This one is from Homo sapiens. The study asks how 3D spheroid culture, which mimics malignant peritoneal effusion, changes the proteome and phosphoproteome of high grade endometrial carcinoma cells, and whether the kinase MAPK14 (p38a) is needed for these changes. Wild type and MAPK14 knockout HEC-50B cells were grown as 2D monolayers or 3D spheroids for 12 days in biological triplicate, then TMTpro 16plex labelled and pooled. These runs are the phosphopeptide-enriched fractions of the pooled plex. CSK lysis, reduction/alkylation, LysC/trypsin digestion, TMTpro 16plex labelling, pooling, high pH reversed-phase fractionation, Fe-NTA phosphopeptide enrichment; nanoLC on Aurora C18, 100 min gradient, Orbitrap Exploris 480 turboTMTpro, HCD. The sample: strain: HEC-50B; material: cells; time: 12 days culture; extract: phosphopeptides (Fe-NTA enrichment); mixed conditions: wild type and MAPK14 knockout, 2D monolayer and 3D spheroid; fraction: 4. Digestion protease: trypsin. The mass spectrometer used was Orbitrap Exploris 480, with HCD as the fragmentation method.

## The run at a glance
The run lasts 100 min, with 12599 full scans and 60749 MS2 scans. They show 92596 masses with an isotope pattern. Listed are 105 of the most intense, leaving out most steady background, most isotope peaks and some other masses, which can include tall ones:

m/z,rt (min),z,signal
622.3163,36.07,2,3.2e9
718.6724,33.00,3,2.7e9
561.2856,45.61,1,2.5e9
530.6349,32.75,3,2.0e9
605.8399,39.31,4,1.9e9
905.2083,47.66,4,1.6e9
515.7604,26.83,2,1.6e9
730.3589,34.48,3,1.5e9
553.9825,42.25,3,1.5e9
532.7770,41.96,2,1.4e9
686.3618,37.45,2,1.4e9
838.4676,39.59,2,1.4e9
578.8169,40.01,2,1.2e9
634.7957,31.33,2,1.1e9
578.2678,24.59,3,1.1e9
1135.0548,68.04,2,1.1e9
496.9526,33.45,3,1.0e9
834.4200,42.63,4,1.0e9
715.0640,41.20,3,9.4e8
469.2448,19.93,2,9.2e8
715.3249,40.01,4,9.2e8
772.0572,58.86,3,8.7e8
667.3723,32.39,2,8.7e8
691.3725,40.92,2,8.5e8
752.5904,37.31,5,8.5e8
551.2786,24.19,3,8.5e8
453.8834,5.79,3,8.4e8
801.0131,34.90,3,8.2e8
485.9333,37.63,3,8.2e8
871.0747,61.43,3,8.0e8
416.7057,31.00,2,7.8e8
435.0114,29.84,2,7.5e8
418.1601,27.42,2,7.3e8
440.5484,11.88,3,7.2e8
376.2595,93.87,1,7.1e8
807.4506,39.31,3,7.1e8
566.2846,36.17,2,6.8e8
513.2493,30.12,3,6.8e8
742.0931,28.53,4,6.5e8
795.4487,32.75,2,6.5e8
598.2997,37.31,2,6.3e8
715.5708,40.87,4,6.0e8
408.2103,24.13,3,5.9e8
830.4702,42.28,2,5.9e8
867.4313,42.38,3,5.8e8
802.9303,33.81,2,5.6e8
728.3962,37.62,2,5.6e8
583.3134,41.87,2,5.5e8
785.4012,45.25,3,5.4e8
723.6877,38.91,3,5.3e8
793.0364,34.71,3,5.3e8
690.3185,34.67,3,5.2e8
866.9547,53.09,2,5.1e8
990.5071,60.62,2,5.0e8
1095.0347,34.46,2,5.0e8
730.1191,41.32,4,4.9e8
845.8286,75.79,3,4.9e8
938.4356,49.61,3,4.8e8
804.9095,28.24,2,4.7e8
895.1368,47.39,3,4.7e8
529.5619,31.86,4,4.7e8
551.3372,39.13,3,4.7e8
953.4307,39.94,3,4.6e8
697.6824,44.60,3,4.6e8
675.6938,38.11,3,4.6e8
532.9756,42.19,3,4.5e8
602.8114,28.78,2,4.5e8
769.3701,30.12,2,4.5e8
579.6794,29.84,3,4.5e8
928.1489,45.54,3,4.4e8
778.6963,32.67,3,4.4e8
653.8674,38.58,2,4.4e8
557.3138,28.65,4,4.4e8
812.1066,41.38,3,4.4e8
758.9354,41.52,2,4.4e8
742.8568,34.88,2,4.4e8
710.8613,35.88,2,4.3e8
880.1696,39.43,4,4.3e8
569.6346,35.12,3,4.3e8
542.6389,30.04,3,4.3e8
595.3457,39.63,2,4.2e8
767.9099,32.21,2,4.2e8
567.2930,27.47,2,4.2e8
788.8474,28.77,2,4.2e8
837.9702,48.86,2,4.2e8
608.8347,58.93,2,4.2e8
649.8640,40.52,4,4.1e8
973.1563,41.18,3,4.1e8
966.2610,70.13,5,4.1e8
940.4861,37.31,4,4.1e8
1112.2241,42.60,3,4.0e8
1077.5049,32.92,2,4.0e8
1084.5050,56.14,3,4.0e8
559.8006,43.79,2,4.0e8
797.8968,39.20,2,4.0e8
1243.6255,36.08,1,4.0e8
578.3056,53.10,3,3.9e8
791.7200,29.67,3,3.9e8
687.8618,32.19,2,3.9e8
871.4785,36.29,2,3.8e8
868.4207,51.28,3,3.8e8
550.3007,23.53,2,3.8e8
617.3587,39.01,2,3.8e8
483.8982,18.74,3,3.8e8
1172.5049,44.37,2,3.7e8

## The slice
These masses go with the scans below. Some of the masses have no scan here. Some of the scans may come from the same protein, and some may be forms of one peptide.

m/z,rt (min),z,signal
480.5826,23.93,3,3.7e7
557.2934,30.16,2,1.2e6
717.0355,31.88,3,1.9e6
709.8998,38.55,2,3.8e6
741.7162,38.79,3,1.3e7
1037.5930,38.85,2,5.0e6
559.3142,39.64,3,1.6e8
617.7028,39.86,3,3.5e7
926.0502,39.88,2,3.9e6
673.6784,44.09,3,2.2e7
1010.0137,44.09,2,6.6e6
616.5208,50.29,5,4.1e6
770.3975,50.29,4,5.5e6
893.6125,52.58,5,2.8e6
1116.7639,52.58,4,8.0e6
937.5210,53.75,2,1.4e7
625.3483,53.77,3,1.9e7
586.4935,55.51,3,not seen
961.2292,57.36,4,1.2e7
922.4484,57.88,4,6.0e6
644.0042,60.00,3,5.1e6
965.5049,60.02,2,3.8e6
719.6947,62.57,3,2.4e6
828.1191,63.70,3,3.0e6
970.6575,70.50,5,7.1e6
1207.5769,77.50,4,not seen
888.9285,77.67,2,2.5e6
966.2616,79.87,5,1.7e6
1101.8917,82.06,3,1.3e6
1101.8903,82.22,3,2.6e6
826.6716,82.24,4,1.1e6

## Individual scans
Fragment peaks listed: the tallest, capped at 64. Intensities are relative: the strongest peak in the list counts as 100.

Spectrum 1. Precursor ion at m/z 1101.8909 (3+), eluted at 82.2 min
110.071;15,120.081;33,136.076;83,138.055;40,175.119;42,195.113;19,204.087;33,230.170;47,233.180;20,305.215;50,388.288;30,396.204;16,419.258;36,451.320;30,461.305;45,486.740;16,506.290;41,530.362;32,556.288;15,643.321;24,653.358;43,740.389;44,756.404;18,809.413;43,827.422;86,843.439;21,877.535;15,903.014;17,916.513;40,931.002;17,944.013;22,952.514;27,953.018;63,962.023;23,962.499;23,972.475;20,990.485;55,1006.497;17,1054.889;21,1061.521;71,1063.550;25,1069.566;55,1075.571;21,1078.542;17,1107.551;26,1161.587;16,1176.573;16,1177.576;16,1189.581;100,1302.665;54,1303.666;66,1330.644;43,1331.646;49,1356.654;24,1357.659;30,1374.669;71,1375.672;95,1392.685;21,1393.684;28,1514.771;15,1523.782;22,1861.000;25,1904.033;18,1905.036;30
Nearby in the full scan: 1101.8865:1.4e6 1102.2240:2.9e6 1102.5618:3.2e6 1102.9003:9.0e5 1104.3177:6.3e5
Annotation: 1189.58 b8, 827.42 b5, 136.08 imm(Y), 1061.52 b7, 1303.67 b9 isotope, 990.49 b6, 1302.67 b9, 305.22 cleaved tag, 740.39 b4, 809.41 b5-18, 653.36 b3, 175.12 y1, 506.29 b2, 916.51 b11^2, 419.26 b1, 120.08 imm(F), 530.36 internal PK[TMTpro], 1905.04 y14-98 isotope, 952.51 y14-98^2, 1107.55 y9, 643.32 y5, 843.44 y7, 972.48 b6-18, 756.40 y6, 1904.03 y14-98, 1006.50 y8, 1177.58 y10-98 isotope, 1176.57 y10-98, 1161.59 a8, 556.29 y4
Best hit: [TMTpro]-NSFSSYAQLPK[TMTpro]PTS[Phospho]TYSLSSFFR 0.90; [TMTpro]-NSFSSYAQLPK[TMTpro]PTST[Phospho]YSLSSFFR 0.05
From: Spermatogenesis-defective protein 39 homolog (VIPAS39, Q9H9C1)

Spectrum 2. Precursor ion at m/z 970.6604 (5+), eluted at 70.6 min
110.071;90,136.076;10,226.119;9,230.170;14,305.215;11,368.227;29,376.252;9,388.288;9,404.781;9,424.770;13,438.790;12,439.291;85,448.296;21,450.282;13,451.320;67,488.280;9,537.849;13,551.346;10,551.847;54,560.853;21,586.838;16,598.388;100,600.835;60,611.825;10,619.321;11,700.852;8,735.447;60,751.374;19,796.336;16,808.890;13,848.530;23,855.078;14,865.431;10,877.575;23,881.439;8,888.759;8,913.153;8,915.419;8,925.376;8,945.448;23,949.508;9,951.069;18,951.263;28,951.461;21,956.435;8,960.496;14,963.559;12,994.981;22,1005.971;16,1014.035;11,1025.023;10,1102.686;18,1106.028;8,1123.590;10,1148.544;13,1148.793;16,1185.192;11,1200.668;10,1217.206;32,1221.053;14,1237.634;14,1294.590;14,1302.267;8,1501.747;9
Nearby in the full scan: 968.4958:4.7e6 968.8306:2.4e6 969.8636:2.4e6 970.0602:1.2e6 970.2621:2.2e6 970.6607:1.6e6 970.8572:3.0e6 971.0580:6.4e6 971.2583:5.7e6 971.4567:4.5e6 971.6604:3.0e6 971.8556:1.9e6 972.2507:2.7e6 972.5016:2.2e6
Annotation: 598.39 y2, 110.07 imm(H), 451.32 y1, 735.45 y3, 368.23 y3^2, 945.45 y12^2, 848.53 y4, 994.98 y13^2, 751.37 y9^2, 1237.63 y7, 808.89 y10^2, 424.77 y4^2, 963.56 y5, 305.22 cleaved tag, 619.32 y7^2, 1123.59 y6, 136.08 imm(Y), 865.43 y11^2, 226.12 internal PQ, 1501.75 y9, 700.85 y8^2
Best hit: YSRAK[TMTpro]SPQPPVEEEDEHFDDTVVC[Carbamidomethyl]LDTYNC[Carbamidomethyl]DLHFK[TMTpro] 0.90
From: Heterogeneous nuclear ribonucleoprotein U (HNRNPU, Q00839)

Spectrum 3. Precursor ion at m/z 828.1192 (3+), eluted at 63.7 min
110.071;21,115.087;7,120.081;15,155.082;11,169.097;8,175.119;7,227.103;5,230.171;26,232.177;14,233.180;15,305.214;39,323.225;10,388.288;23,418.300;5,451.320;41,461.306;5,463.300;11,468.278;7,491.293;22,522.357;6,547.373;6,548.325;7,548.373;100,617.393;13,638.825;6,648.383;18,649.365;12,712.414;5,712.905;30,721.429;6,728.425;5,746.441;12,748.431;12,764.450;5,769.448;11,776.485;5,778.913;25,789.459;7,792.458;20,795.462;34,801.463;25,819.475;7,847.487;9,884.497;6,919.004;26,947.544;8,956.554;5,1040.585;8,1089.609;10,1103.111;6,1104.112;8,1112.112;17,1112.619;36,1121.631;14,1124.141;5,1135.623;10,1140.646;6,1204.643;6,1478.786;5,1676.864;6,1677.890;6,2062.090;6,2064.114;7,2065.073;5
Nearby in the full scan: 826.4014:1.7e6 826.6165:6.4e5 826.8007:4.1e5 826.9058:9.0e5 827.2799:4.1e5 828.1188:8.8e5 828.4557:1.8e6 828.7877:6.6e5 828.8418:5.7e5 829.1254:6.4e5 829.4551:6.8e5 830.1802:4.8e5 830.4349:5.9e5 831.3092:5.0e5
Annotation: 548.37 y2, 451.32 y1, 305.21 cleaved tag, 795.46 prec-98^3, 712.91 b7^2, 919.00 b11-98^2, 491.29 b1, 648.38 b6^2, 617.39 y3-98, 748.43 b4, 746.44 y4-98, 649.37 b3, 769.45 b8^2, 463.30 a1, 1089.61 y7-98, 847.49 y5-98, 947.54 y12-98^2, 1204.64 y8-98, 884.50 b10^2
Best hit: [TMTpro]-WGTVK[TMTpro]DELTES[Phospho]PK[TMTpro] 0.95
From: SERPINE1 mRNA-binding protein 1 (SERBP1, Q8NC51)

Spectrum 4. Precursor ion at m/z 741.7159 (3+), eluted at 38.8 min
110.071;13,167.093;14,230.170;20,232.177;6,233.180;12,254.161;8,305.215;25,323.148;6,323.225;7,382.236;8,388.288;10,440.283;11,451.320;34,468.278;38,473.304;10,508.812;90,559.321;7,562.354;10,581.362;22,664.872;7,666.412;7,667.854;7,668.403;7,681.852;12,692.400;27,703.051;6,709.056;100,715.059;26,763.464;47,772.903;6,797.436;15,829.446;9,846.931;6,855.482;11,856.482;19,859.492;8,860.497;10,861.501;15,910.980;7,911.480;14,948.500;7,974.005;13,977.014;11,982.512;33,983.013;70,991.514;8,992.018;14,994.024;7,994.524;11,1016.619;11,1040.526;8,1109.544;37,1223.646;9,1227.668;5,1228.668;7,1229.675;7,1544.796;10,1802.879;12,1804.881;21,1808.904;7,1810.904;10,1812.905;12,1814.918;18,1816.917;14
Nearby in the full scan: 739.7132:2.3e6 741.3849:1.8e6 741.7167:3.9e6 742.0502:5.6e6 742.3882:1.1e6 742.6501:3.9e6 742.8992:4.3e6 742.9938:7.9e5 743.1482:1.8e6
Annotation: 709.06 prec-98^3, 508.81 y6^2, 763.46 y4, 468.28 b1, 1109.54 b7-98, 451.32 y1, 305.22 cleaved tag, 581.36 b2, 797.44 b4, 911.48 b5, 681.85 b9-98^2, 440.28 a1, 1016.62 y6, 562.35 y2-17, 1544.80 y11-98, 829.45 y12-98^2, 254.16 internal PR, 1040.53 b6, 382.24 y4^2, 666.41 y3, 664.87 y9-98^2, 772.90 y11-98^2
Best hit: [TMTpro]-YISENES[Phospho]PRPSQK[TMTpro] 0.99
From: Ubiquitin carboxyl-terminal hydrolase 1 (USP1, O94782)

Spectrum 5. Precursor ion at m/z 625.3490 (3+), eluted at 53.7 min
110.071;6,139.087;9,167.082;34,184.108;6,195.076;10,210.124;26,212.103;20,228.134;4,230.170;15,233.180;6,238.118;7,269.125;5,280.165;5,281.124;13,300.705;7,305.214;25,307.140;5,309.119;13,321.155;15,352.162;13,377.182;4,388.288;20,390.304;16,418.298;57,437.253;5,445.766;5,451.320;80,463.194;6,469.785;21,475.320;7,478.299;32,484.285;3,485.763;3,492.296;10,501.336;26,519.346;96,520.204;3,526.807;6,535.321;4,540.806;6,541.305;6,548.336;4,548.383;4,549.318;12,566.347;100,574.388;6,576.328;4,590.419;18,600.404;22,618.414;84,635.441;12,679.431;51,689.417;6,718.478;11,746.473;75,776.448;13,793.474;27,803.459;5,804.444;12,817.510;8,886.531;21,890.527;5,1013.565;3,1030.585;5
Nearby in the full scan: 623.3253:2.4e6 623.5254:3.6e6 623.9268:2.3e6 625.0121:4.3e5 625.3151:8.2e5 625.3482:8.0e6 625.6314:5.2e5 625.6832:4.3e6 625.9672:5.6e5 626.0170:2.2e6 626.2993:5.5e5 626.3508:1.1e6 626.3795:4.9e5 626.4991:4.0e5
Annotation: 566.35 y2, 519.35 b2, 618.41 b3, 451.32 y1, 746.47 b4, 418.30 b1, 679.43 y3, 793.47 y4, 501.34 b2-18, 305.21 cleaved tag, 600.40 b3-18, 886.53 b6-98, 212.10 internal PN, 590.42 a3, 390.30 a1, 776.45 y4-17, 549.32 y2-17, 718.48 a4, 817.51 b5, 184.11 internal PN-28, 890.53 y5, 437.25 y5-17^2, 1030.59 y7-98, 445.77 y5^2, 228.13 internal VQ, 548.34 y2-18
Best hit: [TMTpro]-ITVQAS[Phospho]PNLDK[TMTpro] 0.99
From: Mitogen-activated protein kinase kinase kinase 21 (MAP3K21, Q5TCX8)

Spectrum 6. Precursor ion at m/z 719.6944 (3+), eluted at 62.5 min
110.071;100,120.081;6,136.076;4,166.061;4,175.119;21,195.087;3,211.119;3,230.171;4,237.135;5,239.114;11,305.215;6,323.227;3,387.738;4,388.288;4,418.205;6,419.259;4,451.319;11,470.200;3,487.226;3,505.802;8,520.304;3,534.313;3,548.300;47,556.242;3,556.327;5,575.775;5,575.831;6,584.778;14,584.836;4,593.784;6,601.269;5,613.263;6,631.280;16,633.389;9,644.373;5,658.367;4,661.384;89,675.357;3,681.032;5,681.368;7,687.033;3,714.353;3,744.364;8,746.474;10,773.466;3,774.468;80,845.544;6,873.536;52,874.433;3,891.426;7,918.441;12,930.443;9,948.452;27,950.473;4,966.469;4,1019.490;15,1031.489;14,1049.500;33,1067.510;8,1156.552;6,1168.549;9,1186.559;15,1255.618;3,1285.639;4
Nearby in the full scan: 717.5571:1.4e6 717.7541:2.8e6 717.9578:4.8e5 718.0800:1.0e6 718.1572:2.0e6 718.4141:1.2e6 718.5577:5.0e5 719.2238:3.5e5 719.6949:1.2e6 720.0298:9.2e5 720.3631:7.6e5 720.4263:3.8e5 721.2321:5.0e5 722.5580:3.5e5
Annotation: 110.07 imm(H), 661.38 b4, 774.47 b5, 873.54 b6, 548.30 b3, 1049.50 y10-98, 948.45 y9-98, 175.12 y1, 631.28 y6-98, 1186.56 y11-98, 239.11 internal HT, 746.47 a5, 633.39 a4, 505.80 b7^2, 744.36 y7-98, 891.43 y8-98, 120.08 imm(F), 575.83 b9-18^2, 418.21 y3, 845.54 a6, 593.78 y11-98^2, 305.22 cleaved tag, 556.33 b8^2, 237.14 internal VH, 584.84 b9^2, 1285.64 y12-98, 419.26 b2, 658.37 b10^2, 487.23 y4-98, 687.03 prec-98^3, 520.30 a3, 211.12 internal HT-28
Best hit: [TMTpro]-GGELLVHTGFLGSS[Phospho]QDR 0.80; [TMTpro]-GGELLVHTGFLGS[Phospho]SQDR 0.20
From: Type-1 angiotensin II receptor-associated protein (AGTRAP, Q6RW13)

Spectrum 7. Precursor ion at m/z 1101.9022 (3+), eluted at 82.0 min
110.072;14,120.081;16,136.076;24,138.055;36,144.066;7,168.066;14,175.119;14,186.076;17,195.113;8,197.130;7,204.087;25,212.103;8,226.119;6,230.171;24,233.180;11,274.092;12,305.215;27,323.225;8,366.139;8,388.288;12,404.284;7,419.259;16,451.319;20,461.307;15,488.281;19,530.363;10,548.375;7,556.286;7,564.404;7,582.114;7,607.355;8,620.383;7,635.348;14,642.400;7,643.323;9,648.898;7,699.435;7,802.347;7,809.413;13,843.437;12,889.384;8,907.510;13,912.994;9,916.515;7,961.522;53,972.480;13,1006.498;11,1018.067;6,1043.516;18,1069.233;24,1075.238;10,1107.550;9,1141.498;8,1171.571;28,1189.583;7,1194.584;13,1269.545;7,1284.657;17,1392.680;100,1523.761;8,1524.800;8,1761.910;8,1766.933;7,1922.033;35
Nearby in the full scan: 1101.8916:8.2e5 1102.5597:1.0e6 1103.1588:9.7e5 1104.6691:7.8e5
The same precursor as scan 1 and at about the same time. A modification may sit on another residue here, which would move the fragments between the two sites. Recurring here: scan 1's b1, y1, y4, y5, y7, y8 and y9.
Annotation: 1392.68 y12, 961.52 y14^2, 1922.03 y14, 1171.57 b8-98, 305.22 cleaved tag, 136.08 imm(Y), 1069.23 prec-98^3, 488.28 b2-98, 1043.52 b7-98, 1284.66 b9-98, 419.26 b1, 120.08 imm(F), 175.12 y1, 635.35 b3-98, 972.48 b6-98, 809.41 b5-98, 907.51 b11-98^2, 1194.58 y10, 843.44 y7, 1006.50 y8, 530.36 internal PK[TMTpro], 1107.55 y9, 912.99 y13^2, 643.32 y5, 1141.50 b7, 889.38 b5-18, 1269.55 b8, 556.29 y4, 802.35 b4-18, 1018.07 y15^2
Best hit: [TMTpro]-NS[Phospho]FSSYAQLPK[TMTpro]PTSTYSLSSFFR 0.90
From: Spermatogenesis-defective protein 39 homolog (VIPAS39, Q9H9C1)

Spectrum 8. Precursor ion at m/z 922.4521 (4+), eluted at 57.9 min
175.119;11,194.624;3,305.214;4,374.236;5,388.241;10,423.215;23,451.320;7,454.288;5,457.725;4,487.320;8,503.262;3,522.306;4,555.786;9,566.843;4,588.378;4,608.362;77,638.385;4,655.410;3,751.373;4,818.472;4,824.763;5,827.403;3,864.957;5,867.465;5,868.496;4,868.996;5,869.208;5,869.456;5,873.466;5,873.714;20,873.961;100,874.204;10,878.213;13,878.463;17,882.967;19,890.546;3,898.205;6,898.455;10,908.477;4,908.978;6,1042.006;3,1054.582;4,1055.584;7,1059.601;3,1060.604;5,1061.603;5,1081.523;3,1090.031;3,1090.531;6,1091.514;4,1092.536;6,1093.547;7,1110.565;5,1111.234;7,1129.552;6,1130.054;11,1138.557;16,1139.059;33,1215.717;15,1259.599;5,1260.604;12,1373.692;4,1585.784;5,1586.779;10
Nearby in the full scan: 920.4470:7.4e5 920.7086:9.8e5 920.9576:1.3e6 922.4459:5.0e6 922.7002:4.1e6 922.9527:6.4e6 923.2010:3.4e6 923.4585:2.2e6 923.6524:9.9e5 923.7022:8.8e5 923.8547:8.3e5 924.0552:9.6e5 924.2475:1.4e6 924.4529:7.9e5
Annotation: 608.36 b8-98^2, 1139.06 y22-98^2 isotope, 423.22 y8^2, 1138.56 y22-98^2, 1215.72 b8-98, 175.12 y1, 388.24 y3, 555.79 y11-98^2, 1090.53 y21-98^2 isotope, 908.98 b13-17^2, 869.00 b13-98^2 isotope, 1110.57 y11-98, 454.29 b5^2, 908.48 b13-18^2, 868.50 b13-98^2, 457.73 y9-98^2, 638.39 b3, 305.21 cleaved tag, 566.84 b7^2, 194.62 y3^2, 1090.03 y21-98^2, 890.55 b5-17
Best hit: [TMTpro]-FSVIRPQT[Phospho]PPPQTPSSC[Carbamidomethyl]LTPVS[Phospho]PGTSDGRR 0.85
From: Structure-specific endonuclease subunit SLX4 (SLX4, Q8IY92)

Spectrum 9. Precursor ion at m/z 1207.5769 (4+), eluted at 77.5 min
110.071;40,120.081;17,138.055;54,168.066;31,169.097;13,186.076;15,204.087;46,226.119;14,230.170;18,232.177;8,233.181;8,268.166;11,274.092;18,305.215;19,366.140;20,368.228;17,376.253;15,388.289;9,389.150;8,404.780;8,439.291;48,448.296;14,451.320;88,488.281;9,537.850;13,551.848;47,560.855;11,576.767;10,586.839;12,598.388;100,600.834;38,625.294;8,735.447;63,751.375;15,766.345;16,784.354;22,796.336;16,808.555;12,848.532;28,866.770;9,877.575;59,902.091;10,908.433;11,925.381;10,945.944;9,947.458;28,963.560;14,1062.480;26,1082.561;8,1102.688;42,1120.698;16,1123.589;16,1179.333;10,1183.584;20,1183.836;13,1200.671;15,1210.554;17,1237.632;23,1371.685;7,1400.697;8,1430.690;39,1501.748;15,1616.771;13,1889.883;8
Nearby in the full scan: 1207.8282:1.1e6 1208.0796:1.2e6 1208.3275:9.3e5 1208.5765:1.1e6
Against scan 2, the neutral mass is about 21.99 Da lighter. The peaks in common include scan 2's y3, y3^2, y4, y5, y6, y7, y9 and y9^2.
Annotation: 598.39 y2, 451.32 y1, 735.45 y3, 877.58 b3-98, 439.29 b3-98^2, 551.85 b5-98^2, 1102.69 b5-98, 110.07 imm(H), 600.83 b5^2, 848.53 y4, 1237.63 y7, 305.22 cleaved tag, 368.23 y3^2, 120.08 imm(F), 1123.59 y6, 751.38 y9^2, 1501.75 y9, 376.25 b1, 1200.67 b5, 963.56 y5, 226.12 internal PQ, 1616.77 y10, 808.56 b2, 488.28 b3^2, 1889.88 y12, 389.15 internal C[Carbamidomethyl]LD, 404.78 b2^2, 1082.56 b14-98^2, 1400.70 y8
Best hit: [TMTpro]-AK[TMTpro]S[Phospho]PQPPVEEEDEHFDDTVVC[Carbamidomethyl]LDTYNC[Carbamidomethyl]DLHFK[TMTpro] 0.99
From: Heterogeneous nuclear ribonucleoprotein U (HNRNPU, Q00839)

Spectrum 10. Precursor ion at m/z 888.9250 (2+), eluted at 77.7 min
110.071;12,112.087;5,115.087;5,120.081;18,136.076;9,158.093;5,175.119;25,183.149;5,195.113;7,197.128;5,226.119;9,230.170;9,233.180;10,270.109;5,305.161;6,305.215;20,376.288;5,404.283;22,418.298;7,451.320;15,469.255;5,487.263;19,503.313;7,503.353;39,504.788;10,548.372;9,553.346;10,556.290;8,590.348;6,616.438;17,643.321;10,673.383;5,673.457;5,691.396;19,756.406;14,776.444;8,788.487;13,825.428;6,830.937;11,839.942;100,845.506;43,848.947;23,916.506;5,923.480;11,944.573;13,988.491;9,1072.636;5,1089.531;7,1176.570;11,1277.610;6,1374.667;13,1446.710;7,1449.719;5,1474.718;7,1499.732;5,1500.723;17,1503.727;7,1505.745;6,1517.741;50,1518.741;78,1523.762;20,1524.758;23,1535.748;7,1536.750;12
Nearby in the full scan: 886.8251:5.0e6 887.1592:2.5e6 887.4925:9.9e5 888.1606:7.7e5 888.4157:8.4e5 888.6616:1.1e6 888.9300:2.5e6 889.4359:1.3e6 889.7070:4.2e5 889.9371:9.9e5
Relative to scan 1, this peptide measures about 1526.82 Da lighter. The peaks in common include that scan's y1, y4, y5 and y6.
Annotation: 839.94 prec-98^2, 175.12 y1, 305.22 cleaved tag, 691.40 b4, 120.08 imm(F), 756.41 y6, 923.48 b6-98, 1176.57 y10-98, 643.32 y5, 136.08 imm(Y), 988.49 y8-98, 556.29 y4, 503.31 b2, 1089.53 y9-98, 305.16 y2-17, 825.43 y7-98, 1277.61 y11-98, 590.35 b3, 469.26 y3, 112.09 imm(R-17), 673.38 b4-18, 158.09 y1-17
Best hit: [TMTpro]-PTSTYS[Phospho]LSSFFR 0.90
From: Spermatogenesis-defective protein 39 homolog (VIPAS39, Q9H9C1)

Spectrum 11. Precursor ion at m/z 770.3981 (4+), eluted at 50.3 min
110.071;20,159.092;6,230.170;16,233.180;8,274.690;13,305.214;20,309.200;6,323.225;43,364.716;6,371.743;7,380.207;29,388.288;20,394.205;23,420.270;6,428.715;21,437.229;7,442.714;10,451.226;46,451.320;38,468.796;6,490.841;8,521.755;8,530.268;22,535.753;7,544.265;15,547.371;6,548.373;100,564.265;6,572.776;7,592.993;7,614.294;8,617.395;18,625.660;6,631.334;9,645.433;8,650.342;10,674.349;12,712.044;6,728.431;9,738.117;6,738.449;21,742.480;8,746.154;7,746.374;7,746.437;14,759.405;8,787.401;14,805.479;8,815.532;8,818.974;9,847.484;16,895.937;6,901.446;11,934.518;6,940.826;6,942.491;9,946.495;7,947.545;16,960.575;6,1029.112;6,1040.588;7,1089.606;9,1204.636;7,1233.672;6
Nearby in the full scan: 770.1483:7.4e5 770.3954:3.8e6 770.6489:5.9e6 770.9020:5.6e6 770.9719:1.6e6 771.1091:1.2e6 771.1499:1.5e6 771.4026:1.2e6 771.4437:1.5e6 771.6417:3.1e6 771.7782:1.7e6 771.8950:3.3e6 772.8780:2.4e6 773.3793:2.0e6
Compared with scan 3, this peptide measures about 596.23 Da heavier. Recurring here: that scan's y1 and y2. Shifted by that mass, divided by the ion's charge: scan 3's b6^2 to 946.50 (b13^2 here).
Annotation: 548.37 y2, 451.23 b7^2, 451.32 y1, 394.21 b6^2, 305.21 cleaved tag, 110.07 imm(H), 617.40 y3-98, 947.55 y12-98^2, 847.48 y5-98, 544.27 b8^2, 746.44 y4-98, 787.40 b6, 274.69 y2^2, 674.35 b14^3, 901.45 b7, 442.71 b7-17^2, 650.34 b5, 1089.61 y7-98, 631.33 b13^3, 818.97 y9-98^2, 614.29 b10-18^2, 759.41 a6, 946.50 b13^2, 572.78 b9^2, 1204.64 y8-98, 1040.59 y13-98^2, 592.99 b12^3, 535.75 b8-17^2, 564.27 b9-17^2, 960.58 y6-98, 712.04 b15^3, 309.20 y3-98^2, 159.09 imm(W)
Best hit: [TMTpro]-GGSGSHNWGTVK[TMTpro]DELTES[Phospho]PK[TMTpro] 0.99
From: SERPINE1 mRNA-binding protein 1 (SERBP1, Q8NC51)

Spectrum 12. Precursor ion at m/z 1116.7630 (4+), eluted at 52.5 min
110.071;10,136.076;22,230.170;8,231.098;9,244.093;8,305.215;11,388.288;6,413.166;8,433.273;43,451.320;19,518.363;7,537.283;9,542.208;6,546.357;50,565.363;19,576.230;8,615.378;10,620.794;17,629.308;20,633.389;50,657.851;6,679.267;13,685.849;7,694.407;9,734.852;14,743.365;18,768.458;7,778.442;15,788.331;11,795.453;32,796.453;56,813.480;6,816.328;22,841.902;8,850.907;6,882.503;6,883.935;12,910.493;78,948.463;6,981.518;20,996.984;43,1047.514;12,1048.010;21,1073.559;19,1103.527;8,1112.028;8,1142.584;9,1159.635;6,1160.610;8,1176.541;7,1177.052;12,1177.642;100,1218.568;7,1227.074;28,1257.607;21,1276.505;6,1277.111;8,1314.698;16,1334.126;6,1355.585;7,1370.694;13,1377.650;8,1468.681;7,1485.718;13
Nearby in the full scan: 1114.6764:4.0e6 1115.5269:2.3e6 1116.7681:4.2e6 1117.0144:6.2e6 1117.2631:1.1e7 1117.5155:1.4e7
Annotation: 1177.64 y8, 910.49 b5, 796.45 b4, 633.39 b3, 546.36 b2, 433.27 b1, 996.98 y15^2, 795.45 y4, 1227.07 y19^2, 136.08 imm(Y), 1257.61 b8-98, 1048.01 y16^2 isotope, 981.52 y6, 451.32 y1, 565.36 y2, 1073.56 b6, 1314.70 y9, 778.44 b4-18, 1485.72 b10-98, 679.27 internal PEGEEH, 1370.69 b9-98, 1177.05 y18^2 isotope, 1047.51 y16^2, 883.94 y13^2, 305.22 cleaved tag, 110.07 imm(H), 615.38 b3-18, 1142.58 b7-98, 694.41 y3, 231.10 internal TE, 1112.03 y17^2, 1160.61 y8-17, 413.17 internal PEGE, 244.09 internal DQ, 1355.59 b8, 518.36 a2, 768.46 a4, 1468.68 b9, 1176.54 y18^2, 1218.57 y19-17^2, 948.46 y14^2, 1159.64 y8-18, 882.50 a5, 542.21 internal PEGEE, 657.85 y9^2
Best hit: [TMTpro]-QISYNYS[Phospho]DLDQSNVTEETPEGEEHHPVADTENK[TMTpro] 0.99
From: SERPINE1 mRNA-binding protein 1 (SERBP1, Q8NC51)

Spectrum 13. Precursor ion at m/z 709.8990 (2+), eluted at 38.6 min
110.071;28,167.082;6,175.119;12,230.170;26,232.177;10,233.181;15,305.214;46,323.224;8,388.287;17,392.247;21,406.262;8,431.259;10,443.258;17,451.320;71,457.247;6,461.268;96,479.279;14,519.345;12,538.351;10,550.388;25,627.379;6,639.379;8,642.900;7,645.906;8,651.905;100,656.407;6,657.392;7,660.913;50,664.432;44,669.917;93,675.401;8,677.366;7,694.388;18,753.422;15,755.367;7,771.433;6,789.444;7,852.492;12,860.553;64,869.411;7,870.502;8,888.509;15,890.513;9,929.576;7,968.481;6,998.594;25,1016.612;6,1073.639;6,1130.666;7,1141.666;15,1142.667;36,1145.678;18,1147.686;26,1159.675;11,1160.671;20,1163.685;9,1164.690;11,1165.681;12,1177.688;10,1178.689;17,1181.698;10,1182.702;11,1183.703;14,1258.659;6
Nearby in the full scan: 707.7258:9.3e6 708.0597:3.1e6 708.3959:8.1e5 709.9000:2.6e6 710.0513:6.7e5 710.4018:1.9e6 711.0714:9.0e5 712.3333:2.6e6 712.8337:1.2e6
Annotation: 461.27 b2-98, 451.32 y1, 860.55 y5, 660.91 prec-98^2, 305.21 cleaved tag, 664.43 y3, 550.39 y2, 392.25 b1, 870.50 b6-98, 657.39 b4-98, 755.37 b4, 869.41 b5, 929.58 y6-98, 968.48 b6, 771.43 b5-98
Best hit: [TMTpro]-SS[Phospho]PVNVK[TMTpro] 0.99
From: Heterogeneous nuclear ribonucleoprotein U (HNRNPU, Q00839)

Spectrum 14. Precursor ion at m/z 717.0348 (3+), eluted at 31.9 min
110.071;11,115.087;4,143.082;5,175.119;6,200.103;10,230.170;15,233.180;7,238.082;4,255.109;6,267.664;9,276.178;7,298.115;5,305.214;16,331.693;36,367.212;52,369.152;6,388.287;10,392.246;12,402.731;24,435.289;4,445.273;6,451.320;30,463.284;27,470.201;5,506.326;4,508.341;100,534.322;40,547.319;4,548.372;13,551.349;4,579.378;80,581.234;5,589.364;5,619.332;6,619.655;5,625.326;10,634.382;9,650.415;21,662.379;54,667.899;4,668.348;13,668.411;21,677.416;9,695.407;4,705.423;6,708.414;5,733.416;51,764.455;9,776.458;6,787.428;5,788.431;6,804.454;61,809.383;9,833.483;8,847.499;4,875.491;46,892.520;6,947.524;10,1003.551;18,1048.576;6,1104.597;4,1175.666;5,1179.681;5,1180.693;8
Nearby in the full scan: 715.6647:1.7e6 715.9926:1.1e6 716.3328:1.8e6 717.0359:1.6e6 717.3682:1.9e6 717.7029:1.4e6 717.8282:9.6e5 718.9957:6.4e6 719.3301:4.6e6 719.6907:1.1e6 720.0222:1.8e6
Annotation: 508.34 y2, 579.38 y3, 804.45 b6, 662.38 b4, 733.42 b5, 875.49 b7, 534.32 b3, 451.32 y1, 463.28 b2, 650.42 y4, 1003.55 b8, 305.21 cleaved tag, 392.25 b1, 947.52 y7-98, 200.10 internal AQ, 634.38 a4, 764.46 y5, 833.48 y6-98, 776.46 a6, 705.42 a5, 1048.58 y8-98, 445.27 b2-18, 143.08 internal AA, 787.43 b6-17, 1104.60 b9, 847.50 a7, 506.33 a3, 435.29 a2, 115.09 internal AA-28
Best hit: [TMTpro]-SAAQAAAQTNS[Phospho]NAAGK[TMTpro] 0.99
From: SERPINE1 mRNA-binding protein 1 (SERBP1, Q8NC51)

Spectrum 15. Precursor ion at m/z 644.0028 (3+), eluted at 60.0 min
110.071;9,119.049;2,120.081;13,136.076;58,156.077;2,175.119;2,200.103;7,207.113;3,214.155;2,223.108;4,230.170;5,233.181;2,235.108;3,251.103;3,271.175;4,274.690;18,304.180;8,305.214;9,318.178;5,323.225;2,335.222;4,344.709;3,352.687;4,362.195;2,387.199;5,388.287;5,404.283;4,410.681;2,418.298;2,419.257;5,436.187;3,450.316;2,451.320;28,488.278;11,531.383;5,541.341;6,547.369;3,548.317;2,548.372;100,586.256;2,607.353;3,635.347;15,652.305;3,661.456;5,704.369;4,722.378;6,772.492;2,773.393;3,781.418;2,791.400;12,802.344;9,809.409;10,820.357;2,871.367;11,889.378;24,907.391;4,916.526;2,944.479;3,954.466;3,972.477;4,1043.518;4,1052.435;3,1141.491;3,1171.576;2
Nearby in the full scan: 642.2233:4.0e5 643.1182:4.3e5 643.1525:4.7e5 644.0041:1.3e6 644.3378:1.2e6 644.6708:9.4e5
Annotation: 548.37 y2, 136.08 imm(Y), 451.32 y1, 889.38 b5-18, 274.69 y2^2, 635.35 b3-98, 120.08 imm(F), 488.28 b2-98, 809.41 b5-98, 802.34 b4-18, 305.21 cleaved tag, 200.10 internal AQ, 722.38 b4-98, 419.26 b1, 661.46 y3, 1043.52 b7-98, 907.39 b5, 223.11 internal SY-28, 972.48 b6-98, 1141.49 b7, 1052.44 b6-18, 251.10 internal SY, 235.11 internal FS, 207.11 internal FS-28, 1171.58 b8-98, 820.36 b4, 772.49 y4-17, 586.26 b2
Best hit: [TMTpro]-NS[Phospho]FSSYAQLPK[TMTpro] 0.99
From: Spermatogenesis-defective protein 39 homolog (VIPAS39, Q9H9C1)

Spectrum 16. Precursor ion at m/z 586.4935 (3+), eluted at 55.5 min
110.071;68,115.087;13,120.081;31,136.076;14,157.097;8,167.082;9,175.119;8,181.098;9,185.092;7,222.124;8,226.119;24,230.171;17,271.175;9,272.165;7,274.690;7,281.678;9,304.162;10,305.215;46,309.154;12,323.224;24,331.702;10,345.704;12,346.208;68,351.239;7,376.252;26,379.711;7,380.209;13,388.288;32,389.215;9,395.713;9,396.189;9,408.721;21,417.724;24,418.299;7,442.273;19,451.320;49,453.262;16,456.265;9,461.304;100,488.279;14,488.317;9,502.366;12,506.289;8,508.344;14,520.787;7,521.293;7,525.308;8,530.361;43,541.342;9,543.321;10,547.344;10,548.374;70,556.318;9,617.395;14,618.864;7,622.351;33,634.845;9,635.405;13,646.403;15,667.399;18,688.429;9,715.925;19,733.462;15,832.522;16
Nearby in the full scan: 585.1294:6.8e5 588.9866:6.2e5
Annotation: -
Best hit: unidentified

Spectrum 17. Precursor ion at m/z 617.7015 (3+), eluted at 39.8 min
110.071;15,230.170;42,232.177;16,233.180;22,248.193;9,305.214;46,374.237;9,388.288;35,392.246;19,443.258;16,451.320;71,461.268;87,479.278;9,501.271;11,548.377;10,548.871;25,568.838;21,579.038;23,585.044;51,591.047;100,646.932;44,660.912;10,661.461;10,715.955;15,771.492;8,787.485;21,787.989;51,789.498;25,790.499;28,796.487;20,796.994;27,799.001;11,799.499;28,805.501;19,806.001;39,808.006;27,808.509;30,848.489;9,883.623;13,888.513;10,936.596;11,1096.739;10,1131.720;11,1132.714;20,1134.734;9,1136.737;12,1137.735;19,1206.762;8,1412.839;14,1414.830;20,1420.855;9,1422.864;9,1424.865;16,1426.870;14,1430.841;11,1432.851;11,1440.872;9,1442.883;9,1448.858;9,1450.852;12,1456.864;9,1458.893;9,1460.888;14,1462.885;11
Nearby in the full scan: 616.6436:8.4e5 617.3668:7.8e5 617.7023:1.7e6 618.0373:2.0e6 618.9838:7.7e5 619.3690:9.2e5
Relative to scan 13, this peptide measures about 432.30 Da heavier. Recurring here: that scan's b1 and y1. Shifted by that mass: that scan's y3 to 1096.74 (y4 here).
Annotation: 461.27 b2-98, 451.32 y1, 585.04 prec-98^3, 305.21 cleaved tag, 646.93 y6^2, 548.87 y4^2, 392.25 b1, 883.62 y2, 1096.74 y4
Best hit: [TMTpro]-SS[Phospho]PVNVK[TMTpro]K[TMTpro] 0.99
From: Heterogeneous nuclear ribonucleoprotein U (HNRNPU, Q00839)

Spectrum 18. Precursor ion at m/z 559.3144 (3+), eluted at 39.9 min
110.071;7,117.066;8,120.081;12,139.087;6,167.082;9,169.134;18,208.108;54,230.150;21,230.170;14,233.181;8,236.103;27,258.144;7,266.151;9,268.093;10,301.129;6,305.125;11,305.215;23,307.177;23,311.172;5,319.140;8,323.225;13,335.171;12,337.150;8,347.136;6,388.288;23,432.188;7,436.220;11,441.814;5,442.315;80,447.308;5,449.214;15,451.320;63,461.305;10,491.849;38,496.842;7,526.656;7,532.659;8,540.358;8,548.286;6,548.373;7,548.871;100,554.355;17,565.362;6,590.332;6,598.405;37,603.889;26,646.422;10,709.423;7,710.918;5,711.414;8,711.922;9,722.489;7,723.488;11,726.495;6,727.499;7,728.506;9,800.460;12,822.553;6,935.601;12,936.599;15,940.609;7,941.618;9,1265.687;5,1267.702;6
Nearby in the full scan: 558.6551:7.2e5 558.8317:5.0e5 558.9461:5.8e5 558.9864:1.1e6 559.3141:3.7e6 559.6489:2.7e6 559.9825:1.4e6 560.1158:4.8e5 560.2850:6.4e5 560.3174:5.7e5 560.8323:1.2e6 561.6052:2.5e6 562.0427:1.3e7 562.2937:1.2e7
Annotation: 548.87 y4^2, 442.32 y2^2, 451.32 y1, 491.85 y3^2, 598.41 y5^2, 305.22 cleaved tag, 646.42 internal NVK[TMTpro], 540.36 y4-17^2, 526.66 prec-98^3, 311.17 internal PVN
Best hit: [Acetyl]-SSS[Phospho]PVNVK[TMTpro]K[TMTpro] 0.70; [Acetyl]-SS[Phospho]SPVNVK[TMTpro]K[TMTpro] 0.15; [Acetyl]-S[Phospho]SSPVNVK[TMTpro]K[TMTpro] 0.15
From: Heterogeneous nuclear ribonucleoprotein U (HNRNPU, Q00839)

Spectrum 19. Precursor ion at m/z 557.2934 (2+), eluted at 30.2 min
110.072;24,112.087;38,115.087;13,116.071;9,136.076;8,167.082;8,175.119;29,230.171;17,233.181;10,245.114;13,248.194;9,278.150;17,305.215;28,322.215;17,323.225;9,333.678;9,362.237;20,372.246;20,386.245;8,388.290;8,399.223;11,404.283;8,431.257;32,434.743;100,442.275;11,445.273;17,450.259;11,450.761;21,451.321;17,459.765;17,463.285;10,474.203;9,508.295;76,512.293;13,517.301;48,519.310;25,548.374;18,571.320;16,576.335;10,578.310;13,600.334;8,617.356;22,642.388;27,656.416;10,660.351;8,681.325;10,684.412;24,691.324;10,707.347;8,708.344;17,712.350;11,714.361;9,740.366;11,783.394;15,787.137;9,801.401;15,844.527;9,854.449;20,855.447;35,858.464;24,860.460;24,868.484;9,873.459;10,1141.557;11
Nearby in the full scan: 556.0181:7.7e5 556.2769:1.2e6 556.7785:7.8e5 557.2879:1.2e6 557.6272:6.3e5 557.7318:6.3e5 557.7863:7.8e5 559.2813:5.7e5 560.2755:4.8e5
Annotation: -
Best hit: no peptide assigned

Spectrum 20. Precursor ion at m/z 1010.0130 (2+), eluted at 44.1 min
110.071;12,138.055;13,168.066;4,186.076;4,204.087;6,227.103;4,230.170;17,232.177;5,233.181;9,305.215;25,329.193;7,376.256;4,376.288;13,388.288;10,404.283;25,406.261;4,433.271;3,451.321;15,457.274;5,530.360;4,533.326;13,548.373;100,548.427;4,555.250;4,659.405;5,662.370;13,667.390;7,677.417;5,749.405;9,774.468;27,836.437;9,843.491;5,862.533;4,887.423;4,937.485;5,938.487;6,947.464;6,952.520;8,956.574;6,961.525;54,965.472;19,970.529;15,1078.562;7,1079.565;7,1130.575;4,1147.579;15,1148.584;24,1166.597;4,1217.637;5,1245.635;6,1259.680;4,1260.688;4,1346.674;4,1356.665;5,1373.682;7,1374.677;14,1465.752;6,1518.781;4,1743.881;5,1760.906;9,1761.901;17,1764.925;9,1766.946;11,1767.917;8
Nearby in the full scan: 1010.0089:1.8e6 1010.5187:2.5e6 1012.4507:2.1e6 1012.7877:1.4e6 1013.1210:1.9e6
Annotation: 548.37 y2, 774.47 y4, 305.22 cleaved tag, 404.28 b1, 965.47 b6, 1147.58 b8-98, 451.32 y1, 376.29 a1, 533.33 b2, 662.37 b3, 836.44 b5, 749.41 b4, 1079.57 b7 isotope, 1373.68 b10-98, 1078.56 b7, 938.49 a6 isotope, 947.46 b6-18, 956.57 y6-98, 843.49 y5-98, 937.49 a6, 677.42 y3, 659.41 y3-18, 530.36 y2-18, 227.10 internal PE, 1260.69 y9-98 isotope, 1259.68 y9-98
Best hit: [TMTpro]-VEESSEIS[Phospho]PEPK[TMTpro] 0.99
From: Ubiquitin carboxyl-terminal hydrolase 1 (USP1, O94782)

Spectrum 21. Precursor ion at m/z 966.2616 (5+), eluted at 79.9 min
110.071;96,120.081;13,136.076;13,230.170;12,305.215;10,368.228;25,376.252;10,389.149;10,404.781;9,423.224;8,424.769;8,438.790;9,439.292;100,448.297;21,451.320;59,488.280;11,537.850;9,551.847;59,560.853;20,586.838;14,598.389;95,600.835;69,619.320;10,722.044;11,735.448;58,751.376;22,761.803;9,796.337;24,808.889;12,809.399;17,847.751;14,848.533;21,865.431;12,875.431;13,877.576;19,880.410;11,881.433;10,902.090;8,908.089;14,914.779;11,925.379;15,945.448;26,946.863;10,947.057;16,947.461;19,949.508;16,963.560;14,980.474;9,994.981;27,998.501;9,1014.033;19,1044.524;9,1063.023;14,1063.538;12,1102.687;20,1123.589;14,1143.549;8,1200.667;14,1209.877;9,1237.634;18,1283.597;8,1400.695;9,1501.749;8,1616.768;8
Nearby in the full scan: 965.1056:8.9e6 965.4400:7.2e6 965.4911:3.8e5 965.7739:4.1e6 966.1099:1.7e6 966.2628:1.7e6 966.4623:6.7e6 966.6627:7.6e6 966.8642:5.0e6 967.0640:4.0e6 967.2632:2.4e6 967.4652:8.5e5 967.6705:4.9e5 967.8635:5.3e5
The same neutral mass as scan 9, at another charge, but 2 min later. Shared peaks include scan 9's y4, y5, y6, y7, y8, y9, y9^2 and y10.
Annotation: 439.29 b3-98^2, 110.07 imm(H), 598.39 y2, 600.84 b5^2, 551.85 b5-98^2, 451.32 y1, 735.45 y3, 994.98 y13^2, 945.45 y12^2, 368.23 y3^2, 751.38 y9^2, 848.53 y4, 1102.69 b5-98, 877.58 b3-98, 1014.03 b13-98^2, 1237.63 y7, 949.51 b12-98^2, 1123.59 y6, 1063.02 b13^2, 963.56 y5, 1200.67 b5, 136.08 imm(Y), 120.08 imm(F), 808.89 y10^2, 865.43 y11^2, 488.28 b3^2, 880.41 b17^3, 376.25 b1, 305.22 cleaved tag, 389.15 internal C[Carbamidomethyl]LD, 619.32 y7^2, 1209.88 y27^3, 998.50 b12^2, 404.78 b2^2, 1044.52 y14^2, 1400.70 y8, 1616.77 y10, 424.77 y4^2, 1143.55 y16-18^2, 1283.60 y18^2, 1501.75 y9, 423.22 internal PPVE
Best hit: [TMTpro]-AK[TMTpro]S[Phospho]PQPPVEEEDEHFDDTVVC[Carbamidomethyl]LDTYNC[Carbamidomethyl]DLHFK[TMTpro] 0.99
From: Heterogeneous nuclear ribonucleoprotein U (HNRNPU, Q00839)

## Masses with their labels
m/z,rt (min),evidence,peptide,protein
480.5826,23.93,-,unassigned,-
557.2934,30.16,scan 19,unassigned,-
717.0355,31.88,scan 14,[TMTpro]-SAAQAAAQTNS[Phospho]NAAGK[TMTpro],SERBP1
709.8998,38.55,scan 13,[TMTpro]-SS[Phospho]PVNVK[TMTpro],HNRNPU
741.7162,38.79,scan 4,[TMTpro]-YISENES[Phospho]PRPSQK[TMTpro],USP1
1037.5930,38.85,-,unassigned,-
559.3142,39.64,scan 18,[Acetyl]-SSS[Phospho]PVNVK[TMTpro]K[TMTpro] (site uncertain),HNRNPU
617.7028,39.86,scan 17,[TMTpro]-SS[Phospho]PVNVK[TMTpro]K[TMTpro],HNRNPU
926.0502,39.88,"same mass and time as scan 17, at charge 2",[TMTpro]-SS[Phospho]PVNVK[TMTpro]K[TMTpro],HNRNPU
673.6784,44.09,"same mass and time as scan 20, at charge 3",[TMTpro]-VEESSEIS[Phospho]PEPK[TMTpro],USP1
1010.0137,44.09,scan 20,[TMTpro]-VEESSEIS[Phospho]PEPK[TMTpro],USP1
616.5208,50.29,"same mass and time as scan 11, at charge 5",[TMTpro]-GGSGSHNWGTVK[TMTpro]DELTES[Phospho]PK[TMTpro],SERBP1
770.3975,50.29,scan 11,[TMTpro]-GGSGSHNWGTVK[TMTpro]DELTES[Phospho]PK[TMTpro],SERBP1
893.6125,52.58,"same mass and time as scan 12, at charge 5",[TMTpro]-QISYNYS[Phospho]DLDQSNVTEETPEGEEHHPVADTENK[TMTpro],SERBP1
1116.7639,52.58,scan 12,[TMTpro]-QISYNYS[Phospho]DLDQSNVTEETPEGEEHHPVADTENK[TMTpro],SERBP1
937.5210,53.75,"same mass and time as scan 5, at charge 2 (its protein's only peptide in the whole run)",[TMTpro]-ITVQAS[Phospho]PNLDK[TMTpro],MAP3K21 (rests on one peptide)
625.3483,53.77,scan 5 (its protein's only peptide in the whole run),[TMTpro]-ITVQAS[Phospho]PNLDK[TMTpro],MAP3K21 (rests on one peptide)
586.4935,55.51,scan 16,unassigned,-
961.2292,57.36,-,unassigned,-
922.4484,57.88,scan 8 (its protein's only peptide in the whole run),[TMTpro]-FSVIRPQT[Phospho]PPPQTPSSC[Carbamidomethyl]LTPVS[Phospho]PGTSDGRR,SLX4 (rests on one peptide)
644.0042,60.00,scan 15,[TMTpro]-NS[Phospho]FSSYAQLPK[TMTpro],VIPAS39
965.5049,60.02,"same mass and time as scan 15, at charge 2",[TMTpro]-NS[Phospho]FSSYAQLPK[TMTpro],VIPAS39
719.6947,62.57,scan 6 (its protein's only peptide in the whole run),[TMTpro]-GGELLVHTGFLGSS[Phospho]QDR (site uncertain),AGTRAP (rests on one peptide)
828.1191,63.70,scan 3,[TMTpro]-WGTVK[TMTpro]DELTES[Phospho]PK[TMTpro],SERBP1
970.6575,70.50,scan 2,YSRAK[TMTpro]SPQPPVEEEDEHFDDTVVC[Carbamidomethyl]LDTYNC[Carbamidomethyl]DLHFK[TMTpro],HNRNPU
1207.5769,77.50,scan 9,[TMTpro]-AK[TMTpro]S[Phospho]PQPPVEEEDEHFDDTVVC[Carbamidomethyl]LDTYNC[Carbamidomethyl]DLHFK[TMTpro],HNRNPU
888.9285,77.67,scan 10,[TMTpro]-PTSTYS[Phospho]LSSFFR,VIPAS39
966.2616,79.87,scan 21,[TMTpro]-AK[TMTpro]S[Phospho]PQPPVEEEDEHFDDTVVC[Carbamidomethyl]LDTYNC[Carbamidomethyl]DLHFK[TMTpro],HNRNPU
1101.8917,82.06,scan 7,[TMTpro]-NS[Phospho]FSSYAQLPK[TMTpro]PTSTYSLSSFFR,VIPAS39
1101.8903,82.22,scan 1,[TMTpro]-NSFSSYAQLPK[TMTpro]PTS[Phospho]TYSLSSFFR (site uncertain),VIPAS39
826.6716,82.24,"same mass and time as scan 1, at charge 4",[TMTpro]-NSFSSYAQLPK[TMTpro]PTS[Phospho]TYSLSSFFR (site uncertain),VIPAS39

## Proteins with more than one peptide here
- Scans 1, 7, 10 and 15: 3 peptides of Spermatogenesis-defective protein 39 homolog (VIPAS39, Q9H9C1). These scans cover residues 92-114 of its 493 residues.
- Scans 2, 9, 13, 17, 18 and 21: 5 peptides of Heterogeneous nuclear ribonucleoprotein U (HNRNPU, Q00839). These scans cover residues 2-10 and 266-300 of its 825 residues.
- Scans 3, 11, 12 and 14: 4 peptides of SERPINE1 mRNA-binding protein 1 (SERBP1, Q8NC51). These scans cover residues 53-68, 217-236 and 241-273 of its 408 residues.
- Scans 4 and 20: 2 peptides of Ubiquitin carboxyl-terminal hydrolase 1 (USP1, O94782). These scans cover residues 321-333 and 468-479 of its 785 residues.